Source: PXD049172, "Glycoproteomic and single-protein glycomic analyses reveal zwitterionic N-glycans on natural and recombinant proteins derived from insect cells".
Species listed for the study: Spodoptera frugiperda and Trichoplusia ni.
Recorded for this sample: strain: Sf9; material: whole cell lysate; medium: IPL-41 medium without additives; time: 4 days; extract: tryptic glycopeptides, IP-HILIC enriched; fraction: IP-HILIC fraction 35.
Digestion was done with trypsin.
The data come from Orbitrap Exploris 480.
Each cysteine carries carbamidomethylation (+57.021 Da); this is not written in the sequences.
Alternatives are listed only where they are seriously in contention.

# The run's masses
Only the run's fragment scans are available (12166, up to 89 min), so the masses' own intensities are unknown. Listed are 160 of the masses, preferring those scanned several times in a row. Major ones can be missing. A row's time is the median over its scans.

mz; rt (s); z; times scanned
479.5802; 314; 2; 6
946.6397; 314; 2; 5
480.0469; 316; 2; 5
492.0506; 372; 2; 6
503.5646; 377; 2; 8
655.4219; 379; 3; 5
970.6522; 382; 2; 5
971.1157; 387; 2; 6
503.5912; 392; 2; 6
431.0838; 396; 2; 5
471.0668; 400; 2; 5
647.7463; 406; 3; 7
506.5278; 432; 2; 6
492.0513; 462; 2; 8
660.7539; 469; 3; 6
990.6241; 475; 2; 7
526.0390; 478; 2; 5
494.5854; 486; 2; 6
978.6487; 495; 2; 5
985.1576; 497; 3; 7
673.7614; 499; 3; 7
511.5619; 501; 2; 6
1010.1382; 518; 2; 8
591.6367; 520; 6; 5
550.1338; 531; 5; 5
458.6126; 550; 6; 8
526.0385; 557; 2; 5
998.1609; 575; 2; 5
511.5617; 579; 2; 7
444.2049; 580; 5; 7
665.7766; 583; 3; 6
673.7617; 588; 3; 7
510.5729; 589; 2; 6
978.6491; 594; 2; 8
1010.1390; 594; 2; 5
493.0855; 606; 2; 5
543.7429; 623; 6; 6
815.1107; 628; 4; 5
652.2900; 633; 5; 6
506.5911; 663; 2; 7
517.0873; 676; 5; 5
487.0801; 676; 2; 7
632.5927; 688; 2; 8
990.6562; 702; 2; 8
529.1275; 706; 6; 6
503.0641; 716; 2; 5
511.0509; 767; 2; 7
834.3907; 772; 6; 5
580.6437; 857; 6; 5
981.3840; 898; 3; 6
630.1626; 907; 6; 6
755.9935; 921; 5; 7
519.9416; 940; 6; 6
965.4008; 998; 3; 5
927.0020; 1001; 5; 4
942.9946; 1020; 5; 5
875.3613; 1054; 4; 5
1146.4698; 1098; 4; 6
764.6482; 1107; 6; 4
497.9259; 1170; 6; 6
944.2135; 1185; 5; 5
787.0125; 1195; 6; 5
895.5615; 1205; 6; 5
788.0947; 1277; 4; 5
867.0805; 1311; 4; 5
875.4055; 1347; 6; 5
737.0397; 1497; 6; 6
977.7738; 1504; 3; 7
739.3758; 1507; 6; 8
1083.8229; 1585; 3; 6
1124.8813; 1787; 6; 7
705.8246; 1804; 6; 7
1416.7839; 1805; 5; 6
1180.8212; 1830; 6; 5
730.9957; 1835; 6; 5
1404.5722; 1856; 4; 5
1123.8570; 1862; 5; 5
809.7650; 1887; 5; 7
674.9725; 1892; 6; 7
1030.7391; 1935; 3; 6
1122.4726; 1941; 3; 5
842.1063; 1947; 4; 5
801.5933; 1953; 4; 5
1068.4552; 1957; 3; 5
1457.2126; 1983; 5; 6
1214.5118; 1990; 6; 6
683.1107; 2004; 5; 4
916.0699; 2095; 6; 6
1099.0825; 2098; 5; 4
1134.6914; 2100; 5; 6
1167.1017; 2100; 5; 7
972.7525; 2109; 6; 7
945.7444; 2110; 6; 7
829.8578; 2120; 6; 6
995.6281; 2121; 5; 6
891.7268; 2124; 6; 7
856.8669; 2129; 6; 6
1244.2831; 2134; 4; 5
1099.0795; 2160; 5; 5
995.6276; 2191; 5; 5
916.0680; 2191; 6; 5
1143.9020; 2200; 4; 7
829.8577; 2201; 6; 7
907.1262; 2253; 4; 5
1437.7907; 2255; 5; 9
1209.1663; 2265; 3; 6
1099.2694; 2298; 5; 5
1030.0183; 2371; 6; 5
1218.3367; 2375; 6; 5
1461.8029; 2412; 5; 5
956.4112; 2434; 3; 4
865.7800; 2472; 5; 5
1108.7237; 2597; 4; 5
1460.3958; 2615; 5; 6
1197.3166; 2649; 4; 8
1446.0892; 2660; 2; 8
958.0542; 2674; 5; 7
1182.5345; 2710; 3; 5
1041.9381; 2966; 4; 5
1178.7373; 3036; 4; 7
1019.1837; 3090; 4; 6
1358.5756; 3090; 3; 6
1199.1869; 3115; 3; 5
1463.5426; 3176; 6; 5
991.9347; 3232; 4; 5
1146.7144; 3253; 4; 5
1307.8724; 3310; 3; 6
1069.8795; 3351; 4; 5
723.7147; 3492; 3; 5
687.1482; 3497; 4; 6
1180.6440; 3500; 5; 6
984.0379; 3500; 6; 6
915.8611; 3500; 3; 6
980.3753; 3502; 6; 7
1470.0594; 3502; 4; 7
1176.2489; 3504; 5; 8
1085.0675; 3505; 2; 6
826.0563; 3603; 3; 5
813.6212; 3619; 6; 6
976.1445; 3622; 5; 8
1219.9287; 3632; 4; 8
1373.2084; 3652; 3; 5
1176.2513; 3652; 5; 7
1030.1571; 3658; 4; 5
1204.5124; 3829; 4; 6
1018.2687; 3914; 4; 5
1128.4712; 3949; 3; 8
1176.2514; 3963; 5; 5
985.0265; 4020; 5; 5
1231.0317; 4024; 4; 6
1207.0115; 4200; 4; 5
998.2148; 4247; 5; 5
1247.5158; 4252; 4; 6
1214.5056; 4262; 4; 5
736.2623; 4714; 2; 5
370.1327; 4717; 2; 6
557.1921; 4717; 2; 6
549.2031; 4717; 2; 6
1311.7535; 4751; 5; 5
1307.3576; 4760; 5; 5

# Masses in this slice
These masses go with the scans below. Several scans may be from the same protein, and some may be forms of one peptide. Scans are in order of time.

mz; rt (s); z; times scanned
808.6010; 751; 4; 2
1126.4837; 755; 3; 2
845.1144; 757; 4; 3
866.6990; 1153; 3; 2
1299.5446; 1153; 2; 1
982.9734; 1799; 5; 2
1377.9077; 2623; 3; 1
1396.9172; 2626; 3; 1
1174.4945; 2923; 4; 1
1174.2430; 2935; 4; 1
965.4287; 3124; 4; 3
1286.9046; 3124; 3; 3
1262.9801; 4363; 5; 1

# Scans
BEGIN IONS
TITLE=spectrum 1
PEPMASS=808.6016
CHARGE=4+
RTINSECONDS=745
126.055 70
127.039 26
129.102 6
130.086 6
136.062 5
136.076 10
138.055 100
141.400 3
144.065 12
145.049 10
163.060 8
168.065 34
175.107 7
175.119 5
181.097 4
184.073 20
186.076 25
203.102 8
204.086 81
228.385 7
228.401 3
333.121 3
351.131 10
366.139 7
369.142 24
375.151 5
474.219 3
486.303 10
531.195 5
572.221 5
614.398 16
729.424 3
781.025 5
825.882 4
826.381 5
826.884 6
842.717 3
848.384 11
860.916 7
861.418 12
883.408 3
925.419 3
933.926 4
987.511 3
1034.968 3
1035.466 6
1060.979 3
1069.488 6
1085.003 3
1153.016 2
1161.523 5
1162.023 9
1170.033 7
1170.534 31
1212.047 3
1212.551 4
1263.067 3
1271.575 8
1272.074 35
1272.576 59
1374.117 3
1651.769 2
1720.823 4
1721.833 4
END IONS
Leading candidate: TTGDVTN[Glycan:HexNAc2Hex3]GSCACKEEDKPITR, good, 90%
Ion assignments: {"oxonium HexNAc fragment": 138.055, "oxonium HexNAc fragment": 144.065, "oxonium HexNAc-2H2O": 168.065, "a2": 175.107, "y1": 175.119, "oxonium HexNAc-H2O": 186.076, "b2": 203.102, "oxonium HexNAc": 204.086, "oxonium HexHexNAc": 366.139, "b4": 375.151, "b5": 474.219, "y4": 486.303, "y5": 614.398, "y6": 729.424, "y14^2+": 825.882, "y14^2+ isotope": 826.381, "y14^2+ 2nd isotope": 826.884, "y8": 987.511, "Y0^2+": 1170.033, "Y1^2+": 1271.575}

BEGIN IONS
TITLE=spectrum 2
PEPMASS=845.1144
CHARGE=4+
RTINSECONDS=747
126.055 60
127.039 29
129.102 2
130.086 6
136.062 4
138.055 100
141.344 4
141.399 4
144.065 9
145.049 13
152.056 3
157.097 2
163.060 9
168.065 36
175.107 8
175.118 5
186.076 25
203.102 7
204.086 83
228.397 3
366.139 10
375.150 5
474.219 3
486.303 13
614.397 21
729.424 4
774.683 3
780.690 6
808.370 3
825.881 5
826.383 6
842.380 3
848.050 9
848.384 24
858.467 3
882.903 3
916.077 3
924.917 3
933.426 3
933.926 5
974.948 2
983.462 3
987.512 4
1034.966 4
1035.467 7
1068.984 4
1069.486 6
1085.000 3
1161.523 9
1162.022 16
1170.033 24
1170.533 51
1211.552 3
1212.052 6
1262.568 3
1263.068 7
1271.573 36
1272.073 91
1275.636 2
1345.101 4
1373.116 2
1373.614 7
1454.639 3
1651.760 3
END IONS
Leading candidate: TTGDVTNGSCACKEEDKPITR, glycosylated (about 1038 Da of glycan, composition uncertain), good, 90%
Ion assignments: {"oxonium HexNAc fragment": 138.055, "oxonium HexNAc fragment": 144.065, "oxonium HexNAc-2H2O": 168.065, "a2": 175.107, "y1": 175.118, "oxonium HexNAc-H2O": 186.076, "b2": 203.102, "oxonium HexNAc": 204.086, "oxonium HexHexNAc": 366.139, "b4": 375.150, "b5": 474.219, "y4": 486.303, "y5": 614.397, "y6": 729.424, "y14^2+": 825.881, "y14^2+ isotope": 826.383, "Y1^3+": 848.050, "Y1^3+ isotope": 848.384, "y7": 858.467, "y15^2+": 882.903, "y16-NH3^2+": 924.917, "y16^2+": 933.426, "y16^2+ isotope": 933.926, "y8": 987.512, "y19^2+": 1068.984, "y19^2+ isotope": 1069.486, "Y0^2+": 1170.033, "Y0^2+ isotope": 1170.533, "Y1^2+": 1271.573, "Y1^2+ isotope": 1272.073, "y10": 1275.636, "Y2^2+": 1373.116, "Y2^2+ isotope": 1373.614}

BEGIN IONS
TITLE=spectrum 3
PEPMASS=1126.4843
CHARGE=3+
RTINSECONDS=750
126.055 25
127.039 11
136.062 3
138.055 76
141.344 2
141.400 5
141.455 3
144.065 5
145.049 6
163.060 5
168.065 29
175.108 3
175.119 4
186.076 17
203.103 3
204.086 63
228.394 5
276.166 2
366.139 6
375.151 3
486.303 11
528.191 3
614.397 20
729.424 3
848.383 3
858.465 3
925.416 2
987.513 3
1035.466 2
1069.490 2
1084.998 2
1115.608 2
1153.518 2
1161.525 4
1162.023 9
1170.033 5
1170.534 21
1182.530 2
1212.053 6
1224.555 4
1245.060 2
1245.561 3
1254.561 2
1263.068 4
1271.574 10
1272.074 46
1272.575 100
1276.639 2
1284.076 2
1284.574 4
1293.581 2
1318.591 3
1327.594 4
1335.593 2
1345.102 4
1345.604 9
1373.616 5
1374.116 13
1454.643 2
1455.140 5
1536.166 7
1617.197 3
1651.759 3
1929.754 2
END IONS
Leading candidate: TTGDVTN[Glycan:HexNAc2Hex3Fuc1]GSCACKEEDKPITR, good, 90%
Ion assignments: {"oxonium HexNAc fragment": 138.055, "oxonium HexNAc fragment": 144.065, "oxonium HexNAc-2H2O": 168.065, "a2": 175.108, "y1": 175.119, "oxonium HexNAc-H2O": 186.076, "b2": 203.103, "oxonium HexNAc": 204.086, "y2": 276.166, "oxonium HexHexNAc": 366.139, "b4": 375.151, "y4": 486.303, "oxonium Hex2HexNAc": 528.191, "y5": 614.397, "y6": 729.424, "y7": 858.465, "y8": 987.513, "y9": 1115.608, "Y0^2+": 1170.033, "Y1^2+": 1271.574}

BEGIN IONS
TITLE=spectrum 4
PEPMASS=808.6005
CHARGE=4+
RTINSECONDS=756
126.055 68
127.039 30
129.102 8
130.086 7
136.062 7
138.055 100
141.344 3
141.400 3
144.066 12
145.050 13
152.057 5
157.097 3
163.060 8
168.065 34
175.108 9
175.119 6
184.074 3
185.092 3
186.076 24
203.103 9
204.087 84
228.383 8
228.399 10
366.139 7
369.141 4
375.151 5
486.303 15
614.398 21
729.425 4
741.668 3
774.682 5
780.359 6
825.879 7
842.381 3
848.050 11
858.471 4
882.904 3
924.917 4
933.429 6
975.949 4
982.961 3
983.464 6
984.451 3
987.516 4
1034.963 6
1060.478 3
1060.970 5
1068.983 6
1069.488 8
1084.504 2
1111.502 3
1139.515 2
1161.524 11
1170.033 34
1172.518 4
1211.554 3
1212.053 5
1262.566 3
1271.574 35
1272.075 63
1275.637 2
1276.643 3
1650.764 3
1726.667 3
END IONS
Leading candidate: TTGDVTN[Glycan:HexNAc2Hex3]GSCACKEEDKPITR, good, 90%
Ion assignments: {"oxonium HexNAc fragment": 138.055, "oxonium HexNAc fragment": 144.066, "oxonium HexNAc-2H2O": 168.065, "a2": 175.108, "y1": 175.119, "b2-H2O": 185.092, "oxonium HexNAc-H2O": 186.076, "b2": 203.103, "oxonium HexNAc": 204.087, "oxonium HexHexNAc": 366.139, "b4": 375.151, "y4": 486.303, "y5": 614.398, "y6": 729.425, "Y0^3+": 780.359, "y14^2+": 825.879, "Y1^3+": 848.050, "y7": 858.471, "y15^2+": 882.904, "y16-NH3^2+": 924.917, "y16^2+": 933.429, "y17^2+": 982.961, "y17^2+ isotope": 983.464, "y8": 987.516, "y19-NH3^2+": 1060.478, "y19^2+": 1068.983, "y19^2+ isotope": 1069.488, "Y0^2+": 1170.033, "Y1^2+": 1271.574, "Y1^2+ isotope": 1272.075, "y10": 1275.637, "y10 isotope": 1276.643, "y14": 1650.764}

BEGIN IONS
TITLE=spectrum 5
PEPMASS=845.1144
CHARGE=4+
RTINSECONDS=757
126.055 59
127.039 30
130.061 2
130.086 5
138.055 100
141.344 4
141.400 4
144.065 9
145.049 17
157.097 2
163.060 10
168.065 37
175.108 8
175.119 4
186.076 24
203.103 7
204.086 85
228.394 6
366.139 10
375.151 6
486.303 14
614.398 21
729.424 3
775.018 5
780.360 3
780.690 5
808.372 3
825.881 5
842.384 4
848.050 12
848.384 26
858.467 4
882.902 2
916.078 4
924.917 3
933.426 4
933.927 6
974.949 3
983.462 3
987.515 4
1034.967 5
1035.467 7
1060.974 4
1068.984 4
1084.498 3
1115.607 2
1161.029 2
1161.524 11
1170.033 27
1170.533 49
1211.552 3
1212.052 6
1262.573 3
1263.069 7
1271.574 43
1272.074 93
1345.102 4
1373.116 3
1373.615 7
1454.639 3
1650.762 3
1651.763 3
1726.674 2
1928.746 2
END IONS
Leading candidate: TTGDVTN[Glycan:HexNAc2Hex3Fuc1]GSCACKEEDKPITR, good, 90%
Ion assignments: {"oxonium HexNAc fragment": 138.055, "oxonium HexNAc fragment": 144.065, "oxonium HexNAc-2H2O": 168.065, "a2": 175.108, "y1": 175.119, "oxonium HexNAc-H2O": 186.076, "b2": 203.103, "oxonium HexNAc": 204.086, "oxonium HexHexNAc": 366.139, "b4": 375.151, "y4": 486.303, "y5": 614.398, "y6": 729.424, "Y0^3+": 780.360, "Y0^3+ isotope": 780.690, "y14^2+": 825.881, "Y1^3+": 848.050, "Y1^3+ isotope": 848.384, "y7": 858.467, "y15^2+": 882.902, "y16-NH3^2+": 924.917, "y16^2+": 933.426, "y16^2+ isotope": 933.927, "y8": 987.515, "y19^2+": 1068.984, "y9": 1115.607, "Y0^2+": 1170.033, "Y0^2+ isotope": 1170.533, "Y1^2+": 1271.574, "Y1^2+ isotope": 1272.074, "Y2^2+": 1373.116, "Y2^2+ isotope": 1373.615, "y14": 1650.762, "y14 isotope": 1651.763}

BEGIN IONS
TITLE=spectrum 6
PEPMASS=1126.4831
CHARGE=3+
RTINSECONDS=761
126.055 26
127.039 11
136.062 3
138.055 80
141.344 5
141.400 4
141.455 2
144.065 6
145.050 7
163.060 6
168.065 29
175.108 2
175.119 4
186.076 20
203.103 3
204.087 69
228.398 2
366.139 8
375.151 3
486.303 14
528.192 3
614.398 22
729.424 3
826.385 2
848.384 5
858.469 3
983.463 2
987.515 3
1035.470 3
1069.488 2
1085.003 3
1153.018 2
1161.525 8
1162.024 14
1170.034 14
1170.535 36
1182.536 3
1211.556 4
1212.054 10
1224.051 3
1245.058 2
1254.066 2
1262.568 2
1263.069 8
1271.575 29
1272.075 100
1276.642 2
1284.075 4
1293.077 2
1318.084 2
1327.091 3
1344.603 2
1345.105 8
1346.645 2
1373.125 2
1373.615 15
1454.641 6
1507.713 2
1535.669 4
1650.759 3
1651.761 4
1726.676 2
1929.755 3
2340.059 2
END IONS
Leading candidate: TTGDVTN[Glycan:HexNAc2Hex3Fuc1]GSCACKEEDKPITR, good, 90%
Ion assignments: {"oxonium HexNAc fragment": 138.055, "oxonium HexNAc fragment": 144.065, "oxonium HexNAc-2H2O": 168.065, "a2": 175.108, "y1": 175.119, "oxonium HexNAc-H2O": 186.076, "b2": 203.103, "oxonium HexNAc": 204.087, "oxonium HexHexNAc": 366.139, "b4": 375.151, "y4": 486.303, "oxonium Hex2HexNAc": 528.192, "y5": 614.398, "y6": 729.424, "y7": 858.469, "y8": 987.515, "Y0^2+": 1170.034, "Y0^2+ isotope": 1170.535, "Y1^2+": 1271.575, "Y1+Fuc^2+": 1344.603, "Y2^2+": 1373.125, "y14": 1650.759, "y14 isotope": 1651.761}

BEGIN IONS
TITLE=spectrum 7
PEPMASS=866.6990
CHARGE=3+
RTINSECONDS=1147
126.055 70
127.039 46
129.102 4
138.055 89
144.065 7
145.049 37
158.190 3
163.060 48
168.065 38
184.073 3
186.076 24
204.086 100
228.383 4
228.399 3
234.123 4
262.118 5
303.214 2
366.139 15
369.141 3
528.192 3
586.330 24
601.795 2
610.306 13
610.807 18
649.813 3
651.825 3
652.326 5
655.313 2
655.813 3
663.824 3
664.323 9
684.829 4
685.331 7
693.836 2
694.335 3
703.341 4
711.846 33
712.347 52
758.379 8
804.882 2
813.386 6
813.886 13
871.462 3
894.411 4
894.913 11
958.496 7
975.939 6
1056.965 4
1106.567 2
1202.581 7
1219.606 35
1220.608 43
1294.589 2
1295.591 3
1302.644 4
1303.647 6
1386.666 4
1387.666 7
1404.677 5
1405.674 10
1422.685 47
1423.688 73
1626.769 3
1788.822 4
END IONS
Leading candidate: N[Glycan:HexNAc2Hex6]FSIGDGPERK, good, 90%
Ion assignments: {"y1-H2O": 129.102, "oxonium HexNAc fragment": 138.055, "oxonium HexNAc fragment": 144.065, "oxonium HexNAc-2H2O": 168.065, "oxonium HexNAc-H2O": 186.076, "oxonium HexNAc": 204.086, "a2": 234.123, "b2": 262.118, "y2": 303.214, "oxonium HexHexNAc": 366.139, "oxonium Hex2HexNAc": 528.192, "y5": 586.330, "Y0^2+": 610.306, "Y0^2+ isotope": 610.807, "Y1^2+": 711.846, "Y1^2+ isotope": 712.347, "y7": 758.379, "Y2^2+": 813.386, "y8": 871.462, "Y3^2+": 894.411, "y9": 958.496, "Y0": 1219.606, "Y0 isotope": 1220.608, "Y1": 1422.685, "Y1 isotope": 1423.688}

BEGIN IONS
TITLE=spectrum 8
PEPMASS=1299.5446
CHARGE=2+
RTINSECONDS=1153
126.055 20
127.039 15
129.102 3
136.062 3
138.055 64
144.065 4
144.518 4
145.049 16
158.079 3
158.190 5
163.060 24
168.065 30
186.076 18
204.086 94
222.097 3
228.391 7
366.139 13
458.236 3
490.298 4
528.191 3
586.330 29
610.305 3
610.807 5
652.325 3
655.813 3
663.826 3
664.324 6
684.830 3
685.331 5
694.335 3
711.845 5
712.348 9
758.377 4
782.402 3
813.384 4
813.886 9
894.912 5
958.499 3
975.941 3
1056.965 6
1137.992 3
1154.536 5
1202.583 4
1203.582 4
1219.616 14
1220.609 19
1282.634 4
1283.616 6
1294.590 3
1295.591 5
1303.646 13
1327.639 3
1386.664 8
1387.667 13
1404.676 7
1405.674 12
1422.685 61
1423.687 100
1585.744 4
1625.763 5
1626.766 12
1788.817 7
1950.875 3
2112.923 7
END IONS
Leading candidate: N[Glycan:HexNAc2Hex6]FSIGDGPERK, good, 90%
Ion assignments: {"y1-H2O": 129.102, "oxonium HexNAc fragment": 138.055, "oxonium HexNAc fragment": 144.065, "oxonium HexNAc-2H2O": 168.065, "oxonium HexNAc-H2O": 186.076, "oxonium HexNAc": 204.086, "oxonium HexHexNAc": 366.139, "oxonium Hex2HexNAc": 528.191, "y5": 586.330, "Y0^2+": 610.305, "Y1^2+": 711.845, "y7": 758.377, "Y2^2+": 813.384, "y9": 958.499, "Y0": 1219.616, "Y0 isotope": 1220.609, "Y1": 1422.685, "Y1 isotope": 1423.687, "Y2": 1625.763}

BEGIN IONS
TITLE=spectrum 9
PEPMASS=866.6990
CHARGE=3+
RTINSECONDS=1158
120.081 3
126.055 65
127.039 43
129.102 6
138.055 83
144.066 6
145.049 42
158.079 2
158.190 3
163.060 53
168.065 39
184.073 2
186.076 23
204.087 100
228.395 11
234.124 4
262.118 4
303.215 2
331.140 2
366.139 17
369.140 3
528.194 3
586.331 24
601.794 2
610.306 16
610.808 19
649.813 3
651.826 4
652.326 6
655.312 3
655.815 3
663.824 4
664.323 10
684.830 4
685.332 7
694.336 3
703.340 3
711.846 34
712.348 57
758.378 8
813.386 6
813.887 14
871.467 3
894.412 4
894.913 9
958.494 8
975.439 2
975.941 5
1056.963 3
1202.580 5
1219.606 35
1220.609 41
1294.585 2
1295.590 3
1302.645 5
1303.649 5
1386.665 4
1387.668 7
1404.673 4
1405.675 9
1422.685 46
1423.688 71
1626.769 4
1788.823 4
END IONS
Leading candidate: N[Glycan:HexNAc2Hex6]FSIGDGPERK, good, 90%
Ion assignments: {"imm. F": 120.081, "y1-H2O": 129.102, "oxonium HexNAc fragment": 138.055, "oxonium HexNAc fragment": 144.066, "oxonium HexNAc-2H2O": 168.065, "oxonium HexNAc-H2O": 186.076, "oxonium HexNAc": 204.087, "a2": 234.124, "b2": 262.118, "y2": 303.215, "b3-H2O": 331.140, "oxonium HexHexNAc": 366.139, "oxonium Hex2HexNAc": 528.194, "y5": 586.331, "Y0^2+": 610.306, "Y0^2+ isotope": 610.808, "Y1^2+": 711.846, "Y1^2+ isotope": 712.348, "y7": 758.378, "Y2^2+": 813.386, "y8": 871.467, "Y3^2+": 894.412, "y9": 958.494, "Y4^2+": 975.439, "Y0": 1219.606, "Y0 isotope": 1220.609, "Y1": 1422.685, "Y1 isotope": 1423.688}

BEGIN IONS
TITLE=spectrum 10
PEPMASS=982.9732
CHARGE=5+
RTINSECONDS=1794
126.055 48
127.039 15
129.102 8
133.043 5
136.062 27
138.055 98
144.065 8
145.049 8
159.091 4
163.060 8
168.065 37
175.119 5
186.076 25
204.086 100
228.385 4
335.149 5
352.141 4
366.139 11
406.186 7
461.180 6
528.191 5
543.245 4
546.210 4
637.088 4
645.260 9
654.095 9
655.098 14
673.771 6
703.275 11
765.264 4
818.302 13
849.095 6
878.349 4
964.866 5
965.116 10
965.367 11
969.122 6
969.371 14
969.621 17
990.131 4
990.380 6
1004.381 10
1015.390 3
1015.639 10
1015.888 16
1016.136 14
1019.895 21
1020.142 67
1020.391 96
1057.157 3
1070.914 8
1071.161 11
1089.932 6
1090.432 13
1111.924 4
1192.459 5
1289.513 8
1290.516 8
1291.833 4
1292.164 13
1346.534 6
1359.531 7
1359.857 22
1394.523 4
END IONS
Leading candidate: none found

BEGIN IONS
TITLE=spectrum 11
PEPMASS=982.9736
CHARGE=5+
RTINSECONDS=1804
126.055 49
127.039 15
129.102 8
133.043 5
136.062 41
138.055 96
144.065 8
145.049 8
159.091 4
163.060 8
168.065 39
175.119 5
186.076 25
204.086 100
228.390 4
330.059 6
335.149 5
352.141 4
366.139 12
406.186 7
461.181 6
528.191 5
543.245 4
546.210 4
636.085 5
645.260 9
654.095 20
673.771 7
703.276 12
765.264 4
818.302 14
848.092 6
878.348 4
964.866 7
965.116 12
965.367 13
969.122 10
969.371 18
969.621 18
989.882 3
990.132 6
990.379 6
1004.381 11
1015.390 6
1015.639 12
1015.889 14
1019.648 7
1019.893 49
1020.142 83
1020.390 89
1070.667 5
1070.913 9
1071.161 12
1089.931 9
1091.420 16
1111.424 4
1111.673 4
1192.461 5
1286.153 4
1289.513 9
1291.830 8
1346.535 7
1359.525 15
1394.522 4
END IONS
Leading candidate: unassigned

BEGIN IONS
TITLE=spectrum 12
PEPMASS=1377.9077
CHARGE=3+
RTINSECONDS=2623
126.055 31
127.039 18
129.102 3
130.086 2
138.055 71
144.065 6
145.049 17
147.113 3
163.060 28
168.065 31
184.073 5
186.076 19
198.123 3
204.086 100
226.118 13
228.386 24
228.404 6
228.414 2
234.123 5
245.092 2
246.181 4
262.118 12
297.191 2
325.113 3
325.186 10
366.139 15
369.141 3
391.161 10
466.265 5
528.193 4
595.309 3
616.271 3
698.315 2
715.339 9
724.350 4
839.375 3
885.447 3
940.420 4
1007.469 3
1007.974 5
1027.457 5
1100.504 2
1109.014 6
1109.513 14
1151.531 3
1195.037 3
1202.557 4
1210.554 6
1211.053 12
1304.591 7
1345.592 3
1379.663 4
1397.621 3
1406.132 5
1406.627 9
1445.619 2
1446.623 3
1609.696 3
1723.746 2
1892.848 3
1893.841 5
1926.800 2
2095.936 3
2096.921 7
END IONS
Leading candidate: no reliable match

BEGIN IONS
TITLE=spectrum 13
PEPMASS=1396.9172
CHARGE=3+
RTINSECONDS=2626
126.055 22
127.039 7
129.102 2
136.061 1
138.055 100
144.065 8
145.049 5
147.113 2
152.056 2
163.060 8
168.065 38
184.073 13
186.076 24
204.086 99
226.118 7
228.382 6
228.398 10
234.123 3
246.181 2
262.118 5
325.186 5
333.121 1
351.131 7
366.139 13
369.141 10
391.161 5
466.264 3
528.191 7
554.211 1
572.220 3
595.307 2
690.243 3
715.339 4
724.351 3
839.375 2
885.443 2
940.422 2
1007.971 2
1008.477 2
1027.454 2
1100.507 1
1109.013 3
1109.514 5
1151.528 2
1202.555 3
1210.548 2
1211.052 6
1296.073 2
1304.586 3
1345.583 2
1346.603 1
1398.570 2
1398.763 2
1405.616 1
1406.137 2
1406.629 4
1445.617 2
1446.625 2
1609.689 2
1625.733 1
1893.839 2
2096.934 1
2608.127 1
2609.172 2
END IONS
Leading candidate: no peptide assigned

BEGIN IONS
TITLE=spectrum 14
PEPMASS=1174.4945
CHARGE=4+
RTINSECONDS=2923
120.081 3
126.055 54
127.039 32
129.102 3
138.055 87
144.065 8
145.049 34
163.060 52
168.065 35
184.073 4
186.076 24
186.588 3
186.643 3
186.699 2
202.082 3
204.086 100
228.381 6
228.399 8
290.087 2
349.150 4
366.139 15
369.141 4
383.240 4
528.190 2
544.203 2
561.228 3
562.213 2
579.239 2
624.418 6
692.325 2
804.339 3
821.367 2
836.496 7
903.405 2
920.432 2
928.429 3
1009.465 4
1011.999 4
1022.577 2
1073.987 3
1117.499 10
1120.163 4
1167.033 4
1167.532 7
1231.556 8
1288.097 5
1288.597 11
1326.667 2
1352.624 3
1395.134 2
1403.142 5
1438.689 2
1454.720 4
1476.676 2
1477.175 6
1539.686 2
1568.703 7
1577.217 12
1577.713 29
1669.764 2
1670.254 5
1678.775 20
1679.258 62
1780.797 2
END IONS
Leading candidate: no peptide assigned

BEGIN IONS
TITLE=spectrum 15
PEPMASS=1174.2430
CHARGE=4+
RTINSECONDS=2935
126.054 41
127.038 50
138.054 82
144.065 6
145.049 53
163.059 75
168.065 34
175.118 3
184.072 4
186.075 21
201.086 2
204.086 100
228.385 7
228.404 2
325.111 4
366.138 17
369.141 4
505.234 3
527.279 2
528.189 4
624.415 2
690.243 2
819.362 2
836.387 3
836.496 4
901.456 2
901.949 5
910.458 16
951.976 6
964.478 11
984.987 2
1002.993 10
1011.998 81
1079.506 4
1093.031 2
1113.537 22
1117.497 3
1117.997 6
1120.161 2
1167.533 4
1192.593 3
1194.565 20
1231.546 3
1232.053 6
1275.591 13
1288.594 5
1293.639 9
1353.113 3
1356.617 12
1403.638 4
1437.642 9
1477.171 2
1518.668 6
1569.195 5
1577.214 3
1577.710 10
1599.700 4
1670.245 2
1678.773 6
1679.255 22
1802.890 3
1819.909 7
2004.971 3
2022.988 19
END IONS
Leading candidate: no peptide assigned

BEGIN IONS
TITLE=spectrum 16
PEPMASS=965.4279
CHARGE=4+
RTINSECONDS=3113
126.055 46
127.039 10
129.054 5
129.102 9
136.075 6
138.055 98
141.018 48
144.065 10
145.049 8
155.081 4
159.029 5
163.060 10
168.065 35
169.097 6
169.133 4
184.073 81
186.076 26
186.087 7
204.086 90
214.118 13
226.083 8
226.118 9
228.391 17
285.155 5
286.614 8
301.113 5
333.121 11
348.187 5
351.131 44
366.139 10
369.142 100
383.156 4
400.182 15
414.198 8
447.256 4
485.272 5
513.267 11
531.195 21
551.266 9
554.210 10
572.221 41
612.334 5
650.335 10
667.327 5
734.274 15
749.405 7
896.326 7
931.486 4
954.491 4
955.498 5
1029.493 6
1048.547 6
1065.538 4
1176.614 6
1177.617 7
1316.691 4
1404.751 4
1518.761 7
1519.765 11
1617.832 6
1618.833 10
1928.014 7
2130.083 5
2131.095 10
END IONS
Leading candidate: none found

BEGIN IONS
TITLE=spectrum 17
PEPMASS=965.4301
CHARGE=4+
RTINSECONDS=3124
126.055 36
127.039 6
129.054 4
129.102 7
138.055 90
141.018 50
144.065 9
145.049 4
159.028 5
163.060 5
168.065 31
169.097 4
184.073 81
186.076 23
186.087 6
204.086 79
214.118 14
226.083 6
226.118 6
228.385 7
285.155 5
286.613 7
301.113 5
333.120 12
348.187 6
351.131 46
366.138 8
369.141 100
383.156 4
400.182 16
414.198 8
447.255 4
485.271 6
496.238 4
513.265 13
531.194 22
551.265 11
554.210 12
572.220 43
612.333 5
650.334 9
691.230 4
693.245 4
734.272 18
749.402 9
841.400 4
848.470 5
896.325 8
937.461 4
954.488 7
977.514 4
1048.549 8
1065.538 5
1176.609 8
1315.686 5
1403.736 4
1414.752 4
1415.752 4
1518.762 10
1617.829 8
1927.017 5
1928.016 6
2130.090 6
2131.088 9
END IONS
Leading candidate: VNADIVDNLQAEVVVSNK, glycosylated (about 1931 Da of glycan, composition uncertain), taking the precursor as the M+1 isotope peak, good, 90%
Ion assignments: {"y1-H2O": 129.102, "oxonium HexNAc fragment": 138.055, "oxonium HexNAc fragment": 144.065, "oxonium HexNAc-2H2O": 168.065, "oxonium HexNAc-H2O": 186.076, "oxonium HexNAc": 204.086, "b2": 214.118, "b3": 285.155, "int NAD": 301.113, "y3": 348.187, "oxonium HexHexNAc": 366.138, "b4-NH3": 383.156, "b4": 400.182, "int NADI": 414.198, "y4": 447.255, "a5": 485.271, "b5-NH3": 496.238, "b5": 513.265, "b6": 612.333, "b8": 841.400, "b9-NH3": 937.461, "b9": 954.488, "y12": 1315.686, "y13": 1414.752, "y13 isotope": 1415.752, "Y0": 1927.017, "Y0 isotope": 1928.016, "Y1": 2130.090, "Y1 isotope": 2131.088}

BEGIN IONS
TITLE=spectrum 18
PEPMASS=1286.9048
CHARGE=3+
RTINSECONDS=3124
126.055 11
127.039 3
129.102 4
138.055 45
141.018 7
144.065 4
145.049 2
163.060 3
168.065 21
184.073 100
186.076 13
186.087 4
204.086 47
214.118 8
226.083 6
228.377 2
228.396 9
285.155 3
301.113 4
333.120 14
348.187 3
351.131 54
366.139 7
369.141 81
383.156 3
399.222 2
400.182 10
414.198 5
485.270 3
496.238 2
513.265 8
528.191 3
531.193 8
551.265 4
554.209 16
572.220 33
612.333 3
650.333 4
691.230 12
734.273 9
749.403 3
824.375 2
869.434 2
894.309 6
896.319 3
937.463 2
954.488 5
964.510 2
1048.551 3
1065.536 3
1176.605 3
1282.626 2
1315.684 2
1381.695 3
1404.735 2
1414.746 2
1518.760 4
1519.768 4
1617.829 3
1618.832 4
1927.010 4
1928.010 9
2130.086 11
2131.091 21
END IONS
Leading candidate: VNADIVDNLQAEVVVSNK with an N-glycan of about 1931 Da, composition not settled, taking the precursor as the M+1 isotope peak, good, 90%
Ion assignments: {"y1-H2O": 129.102, "oxonium HexNAc fragment": 138.055, "oxonium HexNAc fragment": 144.065, "oxonium HexNAc-2H2O": 168.065, "oxonium HexNAc-H2O": 186.076, "oxonium HexNAc": 204.086, "b2": 214.118, "b3": 285.155, "int NAD": 301.113, "y3": 348.187, "oxonium HexHexNAc": 366.139, "b4-NH3": 383.156, "int ADIV": 399.222, "b4": 400.182, "int NADI": 414.198, "a5": 485.270, "b5-NH3": 496.238, "b5": 513.265, "oxonium Hex2HexNAc": 528.191, "b6": 612.333, "b8-NH3": 824.375, "b9-NH3": 937.463, "b9": 954.488, "b12": 1282.626, "y12": 1315.684, "b13": 1381.695, "y13": 1414.746, "Y0": 1927.010, "Y0 isotope": 1928.010, "Y1": 2130.086, "Y1 isotope": 2131.091}

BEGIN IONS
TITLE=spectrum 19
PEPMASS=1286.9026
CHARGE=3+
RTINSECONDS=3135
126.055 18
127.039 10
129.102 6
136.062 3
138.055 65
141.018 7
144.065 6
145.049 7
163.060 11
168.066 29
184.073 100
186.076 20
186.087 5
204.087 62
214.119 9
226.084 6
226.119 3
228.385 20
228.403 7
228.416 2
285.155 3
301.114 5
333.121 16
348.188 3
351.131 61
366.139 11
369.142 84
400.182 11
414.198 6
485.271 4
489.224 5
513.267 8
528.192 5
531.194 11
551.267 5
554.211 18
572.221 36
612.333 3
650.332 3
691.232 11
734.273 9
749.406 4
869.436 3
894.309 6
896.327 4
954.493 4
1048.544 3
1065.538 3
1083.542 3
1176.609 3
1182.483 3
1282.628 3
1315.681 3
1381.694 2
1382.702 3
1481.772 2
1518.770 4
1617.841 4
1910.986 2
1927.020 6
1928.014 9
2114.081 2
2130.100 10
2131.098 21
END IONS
Leading candidate: VNADIVDNLQAEVVVSN[Glycan:HexNAc4Hex6Fuc1]K as its M+1 isotope, good, 90%
Ion assignments: {"y1-H2O": 129.102, "oxonium HexNAc fragment": 138.055, "oxonium HexNAc fragment": 144.065, "oxonium HexNAc-2H2O": 168.066, "oxonium HexNAc-H2O": 186.076, "oxonium HexNAc": 204.087, "b2": 214.119, "b3": 285.155, "int NAD": 301.114, "y3": 348.188, "oxonium HexHexNAc": 366.139, "b4": 400.182, "int NADI": 414.198, "a5": 485.271, "b5": 513.267, "oxonium Hex2HexNAc": 528.192, "b6": 612.333, "b9": 954.493, "b12": 1282.628, "y12": 1315.681, "b13": 1381.694, "b13 isotope": 1382.702, "Y0": 1927.020, "Y0 isotope": 1928.014, "Y1": 2130.100, "Y1 isotope": 2131.098}

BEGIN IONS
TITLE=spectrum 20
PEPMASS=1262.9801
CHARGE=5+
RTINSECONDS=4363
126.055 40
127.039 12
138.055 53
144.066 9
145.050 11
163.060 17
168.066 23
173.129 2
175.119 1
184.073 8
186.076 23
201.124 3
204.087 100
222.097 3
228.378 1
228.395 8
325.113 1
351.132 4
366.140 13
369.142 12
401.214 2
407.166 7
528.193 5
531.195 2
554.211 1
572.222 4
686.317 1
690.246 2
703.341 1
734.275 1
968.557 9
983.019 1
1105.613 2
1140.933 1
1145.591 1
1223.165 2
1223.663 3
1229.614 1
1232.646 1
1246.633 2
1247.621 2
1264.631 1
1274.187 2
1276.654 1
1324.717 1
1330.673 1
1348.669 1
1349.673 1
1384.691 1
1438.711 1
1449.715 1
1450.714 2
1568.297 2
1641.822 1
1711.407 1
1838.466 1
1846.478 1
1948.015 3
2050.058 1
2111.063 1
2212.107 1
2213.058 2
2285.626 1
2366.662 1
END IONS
Leading candidate: unknown

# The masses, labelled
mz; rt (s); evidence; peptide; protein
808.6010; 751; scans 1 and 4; TTGDVTN[Glycan:HexNAc2Hex3]GSCACKEEDKPITR; Tyrosine-protein kinase receptor (A0A9R0DWM3)
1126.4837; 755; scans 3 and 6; TTGDVTN[Glycan:HexNAc2Hex3Fuc1]GSCACKEEDKPITR; Tyrosine-protein kinase receptor (A0A9R0DWM3)
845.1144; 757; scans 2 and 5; TTGDVTNGSCACKEEDKPITR plus an N-glycan near 1038 Da; its composition is open; Tyrosine-protein kinase receptor (A0A9R0DWM3)
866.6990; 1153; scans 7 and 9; N[Glycan:HexNAc2Hex6]FSIGDGPERK; Tyrosine-protein kinase receptor (A0A9R0DWM3)
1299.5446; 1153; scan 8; N[Glycan:HexNAc2Hex6]FSIGDGPERK; Tyrosine-protein kinase receptor (A0A9R0DWM3)
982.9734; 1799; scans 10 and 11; unknown; -
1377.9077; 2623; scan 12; unknown; -
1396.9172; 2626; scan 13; unknown; -
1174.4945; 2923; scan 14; unknown; -
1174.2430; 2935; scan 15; unknown; -
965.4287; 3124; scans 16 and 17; VNADIVDNLQAEVVVSNK carrying about 1931 Da of N-glycan of unsettled composition, taking the precursor as the M+1 isotope peak; Tyrosine-protein kinase receptor (A0A9R0DWM3)
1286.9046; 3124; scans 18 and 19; VNADIVDNLQAEVVVSNK, glycosylated (about 1931 Da of glycan, composition uncertain), taking the precursor as the M+1 isotope peak; Tyrosine-protein kinase receptor (A0A9R0DWM3)
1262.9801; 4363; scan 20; unknown; -

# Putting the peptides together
- Scans 1, 2, 3, 4, 5, 6, 7, 8, 9, 17, 18 and 19: 3 peptides of Tyrosine-protein kinase receptor (LOC118270523, A0A9R0DWM3). These scans cover residues 261-271, 731-751 and 887-904 of its 1435 residues.